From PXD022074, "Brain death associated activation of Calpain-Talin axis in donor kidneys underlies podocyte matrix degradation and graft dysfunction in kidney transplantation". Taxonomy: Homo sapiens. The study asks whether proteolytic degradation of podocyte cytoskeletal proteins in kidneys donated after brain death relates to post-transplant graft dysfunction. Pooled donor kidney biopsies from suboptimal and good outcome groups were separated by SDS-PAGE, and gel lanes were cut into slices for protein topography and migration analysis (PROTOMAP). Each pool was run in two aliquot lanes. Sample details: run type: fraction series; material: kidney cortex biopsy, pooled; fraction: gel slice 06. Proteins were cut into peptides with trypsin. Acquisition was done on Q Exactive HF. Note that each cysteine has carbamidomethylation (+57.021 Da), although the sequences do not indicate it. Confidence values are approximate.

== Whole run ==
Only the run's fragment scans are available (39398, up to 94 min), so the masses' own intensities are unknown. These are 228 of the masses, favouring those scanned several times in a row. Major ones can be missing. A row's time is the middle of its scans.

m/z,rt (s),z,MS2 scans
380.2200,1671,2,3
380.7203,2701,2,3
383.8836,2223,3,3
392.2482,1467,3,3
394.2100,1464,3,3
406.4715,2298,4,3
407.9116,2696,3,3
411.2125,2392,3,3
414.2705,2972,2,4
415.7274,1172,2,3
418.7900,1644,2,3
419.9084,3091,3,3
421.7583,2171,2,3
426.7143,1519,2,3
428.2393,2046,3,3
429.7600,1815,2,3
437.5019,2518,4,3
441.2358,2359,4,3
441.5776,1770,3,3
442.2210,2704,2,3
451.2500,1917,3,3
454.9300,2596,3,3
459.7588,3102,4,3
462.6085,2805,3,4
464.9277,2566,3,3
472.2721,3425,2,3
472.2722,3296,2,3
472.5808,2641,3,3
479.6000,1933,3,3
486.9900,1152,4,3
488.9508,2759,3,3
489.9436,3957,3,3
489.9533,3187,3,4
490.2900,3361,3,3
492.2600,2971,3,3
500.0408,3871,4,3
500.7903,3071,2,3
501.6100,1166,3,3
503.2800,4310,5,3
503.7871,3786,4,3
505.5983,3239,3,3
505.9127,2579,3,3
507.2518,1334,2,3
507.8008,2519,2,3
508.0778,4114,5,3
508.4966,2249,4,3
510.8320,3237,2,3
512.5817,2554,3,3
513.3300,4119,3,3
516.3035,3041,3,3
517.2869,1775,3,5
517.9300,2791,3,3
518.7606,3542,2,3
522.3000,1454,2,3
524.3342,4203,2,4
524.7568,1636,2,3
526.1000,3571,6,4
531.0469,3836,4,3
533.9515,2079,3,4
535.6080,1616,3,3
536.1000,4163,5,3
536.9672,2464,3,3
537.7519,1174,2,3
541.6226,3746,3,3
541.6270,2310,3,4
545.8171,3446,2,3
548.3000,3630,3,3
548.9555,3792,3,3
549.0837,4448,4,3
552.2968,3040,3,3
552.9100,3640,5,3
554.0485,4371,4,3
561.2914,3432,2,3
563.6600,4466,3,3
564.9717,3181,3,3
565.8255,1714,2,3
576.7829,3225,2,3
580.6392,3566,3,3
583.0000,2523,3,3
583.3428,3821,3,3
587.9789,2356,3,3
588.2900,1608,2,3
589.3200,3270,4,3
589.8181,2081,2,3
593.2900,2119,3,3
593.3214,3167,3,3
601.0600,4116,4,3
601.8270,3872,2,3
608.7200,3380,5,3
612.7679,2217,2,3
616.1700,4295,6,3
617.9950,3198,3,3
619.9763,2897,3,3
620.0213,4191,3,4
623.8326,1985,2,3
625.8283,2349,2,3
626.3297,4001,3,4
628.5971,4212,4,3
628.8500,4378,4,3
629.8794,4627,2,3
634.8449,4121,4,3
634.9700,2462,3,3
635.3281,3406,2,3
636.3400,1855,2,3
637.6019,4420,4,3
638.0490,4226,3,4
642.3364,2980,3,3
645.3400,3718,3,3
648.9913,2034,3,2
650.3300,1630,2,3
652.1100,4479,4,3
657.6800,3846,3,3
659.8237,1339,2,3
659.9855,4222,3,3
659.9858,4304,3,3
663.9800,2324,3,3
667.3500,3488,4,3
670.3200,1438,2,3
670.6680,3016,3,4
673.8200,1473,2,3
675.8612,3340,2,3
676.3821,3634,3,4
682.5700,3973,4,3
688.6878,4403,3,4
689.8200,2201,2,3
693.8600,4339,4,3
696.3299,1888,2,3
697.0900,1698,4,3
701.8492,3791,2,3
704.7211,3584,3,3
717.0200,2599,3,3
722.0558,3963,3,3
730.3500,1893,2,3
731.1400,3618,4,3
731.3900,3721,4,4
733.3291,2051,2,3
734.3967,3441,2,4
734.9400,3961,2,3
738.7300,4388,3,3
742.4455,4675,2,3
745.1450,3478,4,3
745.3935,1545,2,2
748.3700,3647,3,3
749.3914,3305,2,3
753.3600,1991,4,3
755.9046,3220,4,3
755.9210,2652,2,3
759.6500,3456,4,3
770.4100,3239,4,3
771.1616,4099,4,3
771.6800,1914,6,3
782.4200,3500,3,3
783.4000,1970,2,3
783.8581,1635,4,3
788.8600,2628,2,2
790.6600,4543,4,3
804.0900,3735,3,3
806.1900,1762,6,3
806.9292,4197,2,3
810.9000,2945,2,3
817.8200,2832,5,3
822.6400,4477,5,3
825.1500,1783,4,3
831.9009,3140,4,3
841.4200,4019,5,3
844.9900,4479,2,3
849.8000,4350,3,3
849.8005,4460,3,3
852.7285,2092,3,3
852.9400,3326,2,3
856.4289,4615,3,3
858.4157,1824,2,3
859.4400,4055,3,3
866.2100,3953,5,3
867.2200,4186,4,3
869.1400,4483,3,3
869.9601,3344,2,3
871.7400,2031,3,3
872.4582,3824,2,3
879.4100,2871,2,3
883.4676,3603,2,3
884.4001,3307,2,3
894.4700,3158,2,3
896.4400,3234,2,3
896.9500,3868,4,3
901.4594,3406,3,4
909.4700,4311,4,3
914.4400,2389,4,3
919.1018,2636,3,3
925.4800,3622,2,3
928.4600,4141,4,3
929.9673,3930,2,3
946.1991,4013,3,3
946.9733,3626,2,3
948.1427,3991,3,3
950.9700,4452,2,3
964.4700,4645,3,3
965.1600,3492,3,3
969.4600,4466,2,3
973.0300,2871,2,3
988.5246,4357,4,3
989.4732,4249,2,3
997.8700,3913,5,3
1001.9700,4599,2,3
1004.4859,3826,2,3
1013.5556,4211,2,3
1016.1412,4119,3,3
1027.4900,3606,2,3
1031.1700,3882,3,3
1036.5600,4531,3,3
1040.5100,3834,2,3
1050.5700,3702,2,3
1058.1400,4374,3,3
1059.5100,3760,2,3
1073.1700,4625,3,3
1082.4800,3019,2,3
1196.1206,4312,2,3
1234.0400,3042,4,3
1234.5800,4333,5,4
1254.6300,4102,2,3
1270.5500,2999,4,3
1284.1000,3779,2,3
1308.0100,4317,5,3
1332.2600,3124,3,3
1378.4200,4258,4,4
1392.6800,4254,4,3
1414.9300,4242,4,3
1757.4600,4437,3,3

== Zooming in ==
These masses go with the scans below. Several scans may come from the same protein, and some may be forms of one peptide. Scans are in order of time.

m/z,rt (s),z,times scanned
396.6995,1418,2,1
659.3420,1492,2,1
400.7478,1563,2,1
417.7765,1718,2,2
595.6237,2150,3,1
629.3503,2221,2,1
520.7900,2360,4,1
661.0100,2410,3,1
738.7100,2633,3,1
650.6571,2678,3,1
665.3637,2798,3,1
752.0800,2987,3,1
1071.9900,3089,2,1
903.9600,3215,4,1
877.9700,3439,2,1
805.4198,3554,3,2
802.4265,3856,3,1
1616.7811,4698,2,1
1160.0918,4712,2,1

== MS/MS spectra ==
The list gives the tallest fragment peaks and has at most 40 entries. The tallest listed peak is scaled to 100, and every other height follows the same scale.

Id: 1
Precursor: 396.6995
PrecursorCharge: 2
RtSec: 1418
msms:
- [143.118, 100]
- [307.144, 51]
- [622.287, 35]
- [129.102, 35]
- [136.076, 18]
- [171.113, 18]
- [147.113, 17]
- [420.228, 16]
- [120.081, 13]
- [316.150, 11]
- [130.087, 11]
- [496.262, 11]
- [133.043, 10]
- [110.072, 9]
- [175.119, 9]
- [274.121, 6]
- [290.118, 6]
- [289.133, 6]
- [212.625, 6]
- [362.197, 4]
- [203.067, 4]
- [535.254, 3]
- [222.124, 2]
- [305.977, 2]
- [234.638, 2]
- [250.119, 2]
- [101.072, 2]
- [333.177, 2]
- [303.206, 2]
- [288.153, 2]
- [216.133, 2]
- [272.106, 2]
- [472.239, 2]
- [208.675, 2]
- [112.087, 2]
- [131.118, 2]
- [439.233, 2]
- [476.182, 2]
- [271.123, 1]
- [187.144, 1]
Ion assignments:
143.118  a2
307.144  y2
622.287  y5
129.102  y1-H2O
171.113  b2
147.113  y1
420.228  y3
316.150  int(SDI)
130.087  y1-NH3
133.043  immonium C(cam)
274.121  int(IC)
290.118  y2-NH3
289.133  y2-H2O
203.067  int(SD)
535.254  y4
476.182  int(SDIC)
Suggested sequence: AVSDICK
Chance of being right: 0.99
Lower-ranked matches: none
Source protein: Fermitin family homolog 2 (FERMT2, Q96AC1) (or a close relative)

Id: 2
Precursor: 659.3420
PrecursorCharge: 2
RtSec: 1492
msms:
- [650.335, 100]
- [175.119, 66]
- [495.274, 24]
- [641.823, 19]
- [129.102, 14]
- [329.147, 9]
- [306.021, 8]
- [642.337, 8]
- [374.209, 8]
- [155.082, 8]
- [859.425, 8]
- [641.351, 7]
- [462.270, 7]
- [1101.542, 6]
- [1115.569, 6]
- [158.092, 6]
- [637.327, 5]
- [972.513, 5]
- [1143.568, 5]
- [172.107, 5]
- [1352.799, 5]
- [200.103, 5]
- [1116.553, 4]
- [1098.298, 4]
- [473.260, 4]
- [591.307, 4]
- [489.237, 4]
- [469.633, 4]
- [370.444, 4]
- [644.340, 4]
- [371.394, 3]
Ion assignments:
650.335  prec-H2O++
175.119  y1
495.274  y8++
329.147  b3
374.209  y6++
859.425  y7-NH3
462.270  y4
1115.569  a10
158.092  y1-NH3
972.513  y8-NH3
1143.568  b10
172.107  a2
200.103  b2
591.307  y5
Suggested sequence: QAEIERETSVR
Chance of being right: 0.99
Lower-ranked matches: none
Source protein: LIM domain only protein 7 (LMO7, Q8WWI1)

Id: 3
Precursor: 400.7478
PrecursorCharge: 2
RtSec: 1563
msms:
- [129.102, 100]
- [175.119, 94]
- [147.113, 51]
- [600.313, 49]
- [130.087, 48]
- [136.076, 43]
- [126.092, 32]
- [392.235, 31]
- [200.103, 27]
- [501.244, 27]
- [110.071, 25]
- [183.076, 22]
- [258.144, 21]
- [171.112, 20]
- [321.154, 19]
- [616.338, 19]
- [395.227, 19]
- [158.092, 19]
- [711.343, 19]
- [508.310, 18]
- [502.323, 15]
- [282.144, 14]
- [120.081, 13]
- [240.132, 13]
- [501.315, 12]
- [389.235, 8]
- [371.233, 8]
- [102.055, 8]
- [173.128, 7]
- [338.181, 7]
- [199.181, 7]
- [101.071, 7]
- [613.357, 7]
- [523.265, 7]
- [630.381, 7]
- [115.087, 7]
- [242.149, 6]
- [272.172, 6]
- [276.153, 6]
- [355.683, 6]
Ion assignments:
129.102  y1-H2O
147.113  y1
130.087  y1-NH3
392.235  prec-NH3++
258.144  y2-H2O
395.227  b4-NH3
508.310  b5-NH3
502.323  y4
282.144  b3-NH3
389.235  y3
371.233  y3-H2O
102.055  immonium E
101.071  a1
276.153  y2
Suggested sequence: QVAIIEK
Chance of being right: 0.90
Lower-ranked matches: none
Source protein: Serine/threonine-protein kinase TAO3 (TAOK3, Q9H2K8)

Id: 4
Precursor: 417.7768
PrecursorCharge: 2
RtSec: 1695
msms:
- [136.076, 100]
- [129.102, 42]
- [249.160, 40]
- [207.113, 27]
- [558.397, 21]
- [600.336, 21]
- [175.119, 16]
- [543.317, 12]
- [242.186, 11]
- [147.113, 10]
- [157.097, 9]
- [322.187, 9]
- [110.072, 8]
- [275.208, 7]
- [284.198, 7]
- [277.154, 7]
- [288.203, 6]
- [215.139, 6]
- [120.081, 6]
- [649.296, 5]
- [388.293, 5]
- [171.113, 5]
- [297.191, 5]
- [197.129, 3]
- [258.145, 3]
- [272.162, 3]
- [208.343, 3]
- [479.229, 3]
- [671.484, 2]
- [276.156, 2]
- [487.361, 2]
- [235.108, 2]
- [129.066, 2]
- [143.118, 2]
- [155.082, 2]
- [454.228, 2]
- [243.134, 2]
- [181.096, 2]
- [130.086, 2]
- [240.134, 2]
Ion assignments:
136.076  immonium Y
129.102  y1-H2O
249.160  a2
558.397  y5
242.186  int(LK)
147.113  y1
275.208  y2
284.198  int(IAV)
277.154  b2
388.293  y3
171.113  int(AV)
671.484  y6
487.361  y4
143.118  int(AV-CO)
130.086  y1-NH3
Suggested sequence: YIAVLKK
Chance of being right: 0.99
Lower-ranked matches: none
Source protein: ER membrane protein complex subunit 1 (EMC1, Q8N766)

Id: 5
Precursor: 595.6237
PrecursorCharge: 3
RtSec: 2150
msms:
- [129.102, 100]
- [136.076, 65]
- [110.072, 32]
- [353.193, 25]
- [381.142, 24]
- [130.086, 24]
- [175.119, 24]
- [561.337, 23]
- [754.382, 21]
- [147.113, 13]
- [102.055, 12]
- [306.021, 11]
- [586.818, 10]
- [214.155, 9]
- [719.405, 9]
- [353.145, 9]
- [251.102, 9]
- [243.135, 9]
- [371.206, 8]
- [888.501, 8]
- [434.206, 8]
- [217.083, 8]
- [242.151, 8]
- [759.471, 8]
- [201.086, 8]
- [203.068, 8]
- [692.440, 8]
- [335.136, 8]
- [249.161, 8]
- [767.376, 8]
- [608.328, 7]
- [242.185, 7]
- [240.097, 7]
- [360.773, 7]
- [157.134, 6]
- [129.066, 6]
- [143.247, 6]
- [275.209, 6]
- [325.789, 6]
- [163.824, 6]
Ion assignments: -
Suggested sequence: unknown

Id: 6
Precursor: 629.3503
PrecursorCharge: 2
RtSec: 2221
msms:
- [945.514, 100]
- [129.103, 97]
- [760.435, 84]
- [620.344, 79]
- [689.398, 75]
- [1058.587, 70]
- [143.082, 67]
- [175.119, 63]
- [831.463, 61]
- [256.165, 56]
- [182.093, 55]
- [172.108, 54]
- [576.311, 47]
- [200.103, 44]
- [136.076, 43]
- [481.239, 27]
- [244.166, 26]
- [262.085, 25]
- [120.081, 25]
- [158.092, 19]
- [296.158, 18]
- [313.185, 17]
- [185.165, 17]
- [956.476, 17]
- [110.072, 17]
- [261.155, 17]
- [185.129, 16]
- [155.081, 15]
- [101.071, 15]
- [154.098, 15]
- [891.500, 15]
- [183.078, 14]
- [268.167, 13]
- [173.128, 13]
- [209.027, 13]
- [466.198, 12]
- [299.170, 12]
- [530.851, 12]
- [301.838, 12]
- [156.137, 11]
Ion assignments:
945.514  y9
760.435  y7
620.344  prec-H2O++
689.398  y6
1058.587  y10
143.082  int(AA)
175.119  y1
831.463  y8
256.165  int(AAL)
182.093  b2-H2O
172.108  a2
576.311  y5
200.103  b2
481.239  b5-NH3
158.092  y1-NH3
296.158  b3-NH3
313.185  b3
185.129  int(AI)
101.071  a1
183.078  b2-NH3
299.170  int(AIN)
Suggested sequence: QAINAALTQATR
Chance of being right: 0.99
Lower-ranked matches: none
Source protein: Cadherin-related family member 2 (CDHR2, Q9BYE9)

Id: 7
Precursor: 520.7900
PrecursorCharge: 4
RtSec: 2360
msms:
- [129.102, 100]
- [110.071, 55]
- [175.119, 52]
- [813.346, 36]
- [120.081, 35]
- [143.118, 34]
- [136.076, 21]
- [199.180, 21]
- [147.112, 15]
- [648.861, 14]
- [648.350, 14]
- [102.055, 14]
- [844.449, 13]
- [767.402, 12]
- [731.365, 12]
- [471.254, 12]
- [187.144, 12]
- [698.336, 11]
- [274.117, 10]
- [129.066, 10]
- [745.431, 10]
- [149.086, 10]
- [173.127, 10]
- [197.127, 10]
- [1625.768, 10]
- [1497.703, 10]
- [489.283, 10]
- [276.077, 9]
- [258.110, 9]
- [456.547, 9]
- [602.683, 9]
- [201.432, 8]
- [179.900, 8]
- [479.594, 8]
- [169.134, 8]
Ion assignments: -
Suggested sequence: unassigned

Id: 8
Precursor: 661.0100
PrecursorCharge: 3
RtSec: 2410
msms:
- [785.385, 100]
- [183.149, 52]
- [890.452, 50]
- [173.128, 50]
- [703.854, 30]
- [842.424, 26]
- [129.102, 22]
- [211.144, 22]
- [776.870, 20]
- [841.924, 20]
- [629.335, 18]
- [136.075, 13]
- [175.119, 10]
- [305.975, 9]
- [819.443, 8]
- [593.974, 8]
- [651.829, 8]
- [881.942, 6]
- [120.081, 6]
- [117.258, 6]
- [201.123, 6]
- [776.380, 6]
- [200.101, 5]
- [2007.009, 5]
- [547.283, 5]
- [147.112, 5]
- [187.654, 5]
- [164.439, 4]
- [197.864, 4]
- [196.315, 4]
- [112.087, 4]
Ion assignments:
785.385  y12++
183.149  int(LP-CO)
890.452  y14++
173.128  a2
703.854  y11++
842.424  y13++ iso1
211.144  int(LP)
776.870  y12-NH3++
841.924  y13++
136.075  immonium Y
175.119  y1
593.974  y14+++
651.829  y10-NH3++
881.942  y14-NH3++
201.123  b2
776.380  y12-H2O++
112.087  immonium R-NH3
Suggested sequence: SLPIYSPEKVEEYRNR picked at isotope +1
Chance of being right: 0.90
Lower-ranked matches: none
Source protein: Unconventional myosin-Ib (MYO1B, O43795)

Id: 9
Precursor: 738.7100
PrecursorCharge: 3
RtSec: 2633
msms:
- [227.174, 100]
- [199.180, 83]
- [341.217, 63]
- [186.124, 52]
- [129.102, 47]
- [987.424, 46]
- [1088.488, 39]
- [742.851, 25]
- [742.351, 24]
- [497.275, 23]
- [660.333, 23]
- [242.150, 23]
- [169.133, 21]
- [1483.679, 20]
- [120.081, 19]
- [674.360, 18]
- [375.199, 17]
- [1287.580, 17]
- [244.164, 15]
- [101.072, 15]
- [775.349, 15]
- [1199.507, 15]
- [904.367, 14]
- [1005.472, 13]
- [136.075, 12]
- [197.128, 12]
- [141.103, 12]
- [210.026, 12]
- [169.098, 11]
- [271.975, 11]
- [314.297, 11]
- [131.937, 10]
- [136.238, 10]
Ion assignments: -
Suggested sequence: unassigned

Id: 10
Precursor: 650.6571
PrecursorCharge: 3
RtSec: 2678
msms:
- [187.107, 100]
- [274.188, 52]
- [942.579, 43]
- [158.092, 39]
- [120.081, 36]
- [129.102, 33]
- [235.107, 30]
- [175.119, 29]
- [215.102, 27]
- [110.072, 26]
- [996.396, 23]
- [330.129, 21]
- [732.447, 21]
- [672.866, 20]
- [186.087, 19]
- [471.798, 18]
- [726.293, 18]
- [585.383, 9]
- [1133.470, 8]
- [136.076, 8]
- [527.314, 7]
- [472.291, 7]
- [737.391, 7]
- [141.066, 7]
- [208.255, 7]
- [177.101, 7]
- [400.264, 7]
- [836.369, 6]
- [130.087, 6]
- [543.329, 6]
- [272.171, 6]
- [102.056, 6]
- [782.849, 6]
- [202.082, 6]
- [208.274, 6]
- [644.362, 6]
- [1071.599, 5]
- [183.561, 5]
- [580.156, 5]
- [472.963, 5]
Ion assignments:
187.107  a2
942.579  y8
158.092  y1-NH3
120.081  immonium F
175.119  y1
215.102  b2
330.129  b3
732.447  y6
672.866  y12++
471.798  y8++
585.383  y5
527.314  y9-H2O++
737.391  y13++
400.264  y3
543.329  int(PIFGK)
272.171  y2
102.056  immonium E
644.362  y11++
Suggested sequence: DVDFEGTDEPIFGKKPR
Chance of being right: 0.99
Lower-ranked matches: none
Source protein: Exosome RNA helicase MTR4 (MTREX, P42285)

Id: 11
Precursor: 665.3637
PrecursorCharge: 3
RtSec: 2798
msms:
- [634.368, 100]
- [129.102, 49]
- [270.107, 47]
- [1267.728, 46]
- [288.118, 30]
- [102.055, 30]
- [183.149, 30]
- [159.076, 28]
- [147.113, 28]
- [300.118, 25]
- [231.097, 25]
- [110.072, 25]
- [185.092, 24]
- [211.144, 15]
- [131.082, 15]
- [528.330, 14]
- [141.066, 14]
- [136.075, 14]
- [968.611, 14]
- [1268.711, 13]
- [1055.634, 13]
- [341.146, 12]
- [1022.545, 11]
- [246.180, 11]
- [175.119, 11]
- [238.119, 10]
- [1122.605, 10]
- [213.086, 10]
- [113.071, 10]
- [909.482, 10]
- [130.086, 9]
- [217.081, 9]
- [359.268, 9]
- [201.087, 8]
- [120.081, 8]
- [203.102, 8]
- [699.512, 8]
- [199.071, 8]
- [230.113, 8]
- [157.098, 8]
Ion assignments:
634.368  y12++
129.102  y1-H2O
270.107  b3-H2O
1267.728  y12
288.118  b3
102.055  immonium E
183.149  int(PL-CO)
159.076  b2
147.113  y1
300.118  int(PDS)
185.092  int(SP)
211.144  int(PL)
131.082  a2
528.330  y10++
141.066  b2-H2O
968.611  y9
1055.634  y10
341.146  b4-H2O
246.180  y2
213.086  int(PD)
130.086  y1-NH3
217.081  int(SE)
359.268  y3
201.087  int(EA)
699.512  y6
199.071  int(SE-H2O)
230.113  int(AAS)
157.098  int(SP-CO)
Suggested sequence: ASEAASPLPDSPGDKLVIVK
Chance of being right: 0.90
Lower-ranked matches: none
Source protein: Tensin-3 (TNS3, Q68CZ2)

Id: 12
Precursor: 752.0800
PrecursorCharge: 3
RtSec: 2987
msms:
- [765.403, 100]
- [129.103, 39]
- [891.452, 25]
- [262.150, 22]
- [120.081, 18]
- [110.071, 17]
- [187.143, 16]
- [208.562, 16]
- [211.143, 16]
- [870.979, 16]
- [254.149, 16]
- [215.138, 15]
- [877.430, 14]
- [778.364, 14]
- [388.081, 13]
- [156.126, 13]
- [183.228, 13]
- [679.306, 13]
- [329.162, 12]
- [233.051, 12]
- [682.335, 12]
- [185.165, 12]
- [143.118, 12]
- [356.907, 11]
Ion assignments:
765.403  y14++
891.452  y8
262.150  y2
187.143  a2
211.143  int(PL)
254.149  b3-H2O
215.138  b2
778.364  y7
679.306  y6
Suggested sequence: ITGIEPLPGENKILVTSNDSR picked at isotope +1
Chance of being right: 0.90
Lower-ranked matches: none
Source protein: WD repeat-containing protein 44 (WDR44, Q5JSH3)

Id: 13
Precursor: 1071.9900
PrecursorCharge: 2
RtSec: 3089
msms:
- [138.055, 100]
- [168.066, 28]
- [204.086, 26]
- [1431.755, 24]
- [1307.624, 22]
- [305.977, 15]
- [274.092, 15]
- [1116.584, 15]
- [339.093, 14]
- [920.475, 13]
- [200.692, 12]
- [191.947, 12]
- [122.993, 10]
Ion assignments:
1431.755  y13
1116.584  y10
920.475  y8
Suggested sequence: ESM[Oxidation]CSTPAFPVSPETPYVK
Chance of being right: 0.60
Lower-ranked matches: none of these (confidence 0.40)
Source protein: Tensin-3 (TNS3, Q68CZ2), if the peptide is right

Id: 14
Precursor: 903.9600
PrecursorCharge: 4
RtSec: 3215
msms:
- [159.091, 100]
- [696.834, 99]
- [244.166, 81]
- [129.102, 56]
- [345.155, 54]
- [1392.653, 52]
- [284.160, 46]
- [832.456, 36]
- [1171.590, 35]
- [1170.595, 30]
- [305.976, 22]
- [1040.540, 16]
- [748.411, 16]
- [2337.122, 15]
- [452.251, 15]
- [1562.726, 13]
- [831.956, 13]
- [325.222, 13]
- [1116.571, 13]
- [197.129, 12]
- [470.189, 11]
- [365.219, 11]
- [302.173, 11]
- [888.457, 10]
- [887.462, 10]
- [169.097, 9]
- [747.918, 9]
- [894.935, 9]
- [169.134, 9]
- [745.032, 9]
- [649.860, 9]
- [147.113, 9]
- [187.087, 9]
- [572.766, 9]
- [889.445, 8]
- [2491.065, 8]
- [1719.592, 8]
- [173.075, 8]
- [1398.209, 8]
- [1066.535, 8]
Ion assignments: -
Suggested sequence: not identified

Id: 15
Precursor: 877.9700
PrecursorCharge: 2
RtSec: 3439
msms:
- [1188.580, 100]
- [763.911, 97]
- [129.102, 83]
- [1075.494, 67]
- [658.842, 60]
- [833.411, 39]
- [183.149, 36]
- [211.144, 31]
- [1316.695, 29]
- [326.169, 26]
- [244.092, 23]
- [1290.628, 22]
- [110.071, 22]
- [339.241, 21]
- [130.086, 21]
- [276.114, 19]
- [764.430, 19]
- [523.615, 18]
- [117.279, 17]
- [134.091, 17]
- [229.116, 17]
Ion assignments:
1188.580  y9
763.911  y12++
1075.494  y8
658.842  y10++
833.411  y6
183.149  int(LP-CO)
211.144  int(LP)
1316.695  y10
326.169  b3
229.116  b2
Suggested sequence: DLPIKLNQWCNVVR
Chance of being right: 0.90
Lower-ranked matches: none
Source protein: Bifunctional glutamate/proline--tRNA ligase (EPRS1, P07814)

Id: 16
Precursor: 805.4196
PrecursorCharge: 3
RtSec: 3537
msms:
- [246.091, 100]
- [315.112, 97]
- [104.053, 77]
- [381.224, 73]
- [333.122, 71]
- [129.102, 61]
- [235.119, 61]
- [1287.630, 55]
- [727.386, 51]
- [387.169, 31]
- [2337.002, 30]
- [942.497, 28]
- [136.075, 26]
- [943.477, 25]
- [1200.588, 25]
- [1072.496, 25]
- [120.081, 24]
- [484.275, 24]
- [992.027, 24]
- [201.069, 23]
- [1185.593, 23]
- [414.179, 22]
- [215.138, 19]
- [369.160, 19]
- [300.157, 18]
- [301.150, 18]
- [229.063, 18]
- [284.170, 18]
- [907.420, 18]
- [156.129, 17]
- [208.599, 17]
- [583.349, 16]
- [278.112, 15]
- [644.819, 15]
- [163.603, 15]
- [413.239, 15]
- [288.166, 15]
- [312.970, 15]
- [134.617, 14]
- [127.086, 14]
Ion assignments:
246.091  b2
315.112  b3-H2O
104.053  immonium M
381.224  y3
333.122  b3
129.102  y1-H2O
235.119  int(PH)
1287.630  y11
727.386  y6
942.497  y17++
943.477  b9
1200.588  y10
1072.496  y9
120.081  immonium F
992.027  y18++
414.179  b4-H2O
300.157  int(ALD)
301.150  int(NSV)
229.063  b2-NH3
284.170  y2
413.239  int(ALDL)
Suggested sequence: MNSVVALDLAISKETDAFQPHK
Chance of being right: 0.99
Lower-ranked matches: none
Source protein: Nidogen-1 (NID1, P14543)

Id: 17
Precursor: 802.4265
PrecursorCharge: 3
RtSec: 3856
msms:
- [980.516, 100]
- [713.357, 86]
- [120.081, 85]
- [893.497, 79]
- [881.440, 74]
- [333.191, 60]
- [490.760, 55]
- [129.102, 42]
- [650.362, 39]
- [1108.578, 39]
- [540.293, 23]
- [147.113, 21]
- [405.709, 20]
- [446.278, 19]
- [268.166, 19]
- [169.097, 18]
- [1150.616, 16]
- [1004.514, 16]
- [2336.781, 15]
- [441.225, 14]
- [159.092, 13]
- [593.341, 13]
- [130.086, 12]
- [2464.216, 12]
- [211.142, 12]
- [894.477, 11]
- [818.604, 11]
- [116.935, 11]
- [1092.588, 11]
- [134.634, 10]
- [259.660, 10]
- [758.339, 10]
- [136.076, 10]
Ion assignments:
980.516  b9
713.357  b6
120.081  immonium F
893.497  y8
881.440  b8
333.191  y2
490.760  b9++
129.102  y1-H2O
650.362  y5
1108.578  y10
540.293  b10++
147.113  y1
405.709  b7++
446.278  y3
268.166  int(VPA)
169.097  int(PA)
1150.616  b11
1004.514  y9-NH3
441.225  b8++
159.092  immonium W
593.341  y4
130.086  y1-NH3
Suggested sequence: KENNQVPAVVAFSQGSVGFLWK
Chance of being right: 0.99
Lower-ranked matches: none
Source protein: Nidogen-1 (NID1, P14543)

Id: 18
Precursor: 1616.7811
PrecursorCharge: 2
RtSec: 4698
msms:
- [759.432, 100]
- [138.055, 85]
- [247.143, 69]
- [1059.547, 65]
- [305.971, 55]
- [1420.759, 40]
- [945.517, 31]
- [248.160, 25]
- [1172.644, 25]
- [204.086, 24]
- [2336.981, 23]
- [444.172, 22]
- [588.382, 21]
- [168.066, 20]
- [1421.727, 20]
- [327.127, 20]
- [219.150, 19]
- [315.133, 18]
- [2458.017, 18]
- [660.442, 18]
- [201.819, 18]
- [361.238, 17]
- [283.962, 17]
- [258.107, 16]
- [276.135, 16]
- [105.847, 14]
Ion assignments:
759.432  y7
247.143  b2
1059.547  y9
1420.759  y12
945.517  y8
248.160  y2
1172.644  y10
588.382  y5
219.150  a2
361.238  y3
258.107  int(EGA)
Suggested sequence: VFIEGADAETFSEGEMVTFINWGNLNITK
Chance of being right: 0.90
Lower-ranked matches: none
Source protein: Bifunctional glutamate/proline--tRNA ligase (EPRS1, P07814)

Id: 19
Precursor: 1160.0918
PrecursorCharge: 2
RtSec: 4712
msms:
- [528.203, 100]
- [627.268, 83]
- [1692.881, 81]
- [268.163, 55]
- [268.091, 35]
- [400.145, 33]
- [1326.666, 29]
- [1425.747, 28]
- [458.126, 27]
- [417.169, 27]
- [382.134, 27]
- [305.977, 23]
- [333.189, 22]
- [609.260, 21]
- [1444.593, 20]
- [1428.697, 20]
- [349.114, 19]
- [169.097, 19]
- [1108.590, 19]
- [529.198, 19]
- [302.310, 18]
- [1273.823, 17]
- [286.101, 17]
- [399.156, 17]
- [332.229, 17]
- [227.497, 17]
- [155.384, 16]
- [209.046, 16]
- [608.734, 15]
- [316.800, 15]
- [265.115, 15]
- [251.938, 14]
Ion assignments:
528.203  b4
627.268  b5
1692.881  y16
268.163  int(VPA)
268.091  b2-H2O
400.145  b3
1326.666  y12
1425.747  y13
382.134  b3-H2O
333.189  y2
609.260  b5-H2O
169.097  int(PA)
1108.590  y10
286.101  b2
Suggested sequence: [Acetyl]-ENNQVPAVVAFSQGSVGFLWK
Chance of being right: 0.40
Lower-ranked matches: none of these (confidence 0.60)
Source protein: Nidogen-1 (NID1, P14543), if the peptide is right

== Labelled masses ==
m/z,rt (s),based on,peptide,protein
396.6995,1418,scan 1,AVSDICK,FERMT2 (or a close relative)
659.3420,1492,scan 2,QAEIERETSVR,LMO7
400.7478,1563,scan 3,QVAIIEK,TAOK3
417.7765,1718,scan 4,YIAVLKK,EMC1
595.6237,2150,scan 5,unknown,-
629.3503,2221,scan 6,QAINAALTQATR,CDHR2
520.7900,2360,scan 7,unknown,-
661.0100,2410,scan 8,SLPIYSPEKVEEYRNR picked at isotope +1,MYO1B
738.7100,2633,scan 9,unknown,-
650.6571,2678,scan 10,DVDFEGTDEPIFGKKPR,MTREX
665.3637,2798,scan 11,ASEAASPLPDSPGDKLVIVK,TNS3
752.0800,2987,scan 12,ITGIEPLPGENKILVTSNDSR picked at isotope +1,WDR44
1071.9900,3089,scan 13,ESM[Oxidation]CSTPAFPVSPETPYVK (uncertain),"TNS3, if the peptide is right"
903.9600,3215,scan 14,unknown,-
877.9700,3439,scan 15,DLPIKLNQWCNVVR,EPRS1
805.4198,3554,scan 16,MNSVVALDLAISKETDAFQPHK,NID1
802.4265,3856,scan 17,KENNQVPAVVAFSQGSVGFLWK,NID1
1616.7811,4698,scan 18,VFIEGADAETFSEGEMVTFINWGNLNITK,EPRS1
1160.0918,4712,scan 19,[Acetyl]-ENNQVPAVVAFSQGSVGFLWK (only a guess),"NID1, if the peptide is right"

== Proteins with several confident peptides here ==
- Scans 15 and 18: 2 peptides of Bifunctional glutamate/proline--tRNA ligase (EPRS1, P07814). These scans cover residues 550-578 and 1139-1152 of its 1512 residues.
- Scans 16 and 17: 2 peptides of Nidogen-1 (NID1, P14543). These scans cover residues 210-231 and 1170-1191 of its 1247 residues. Scan 19 may belong here too.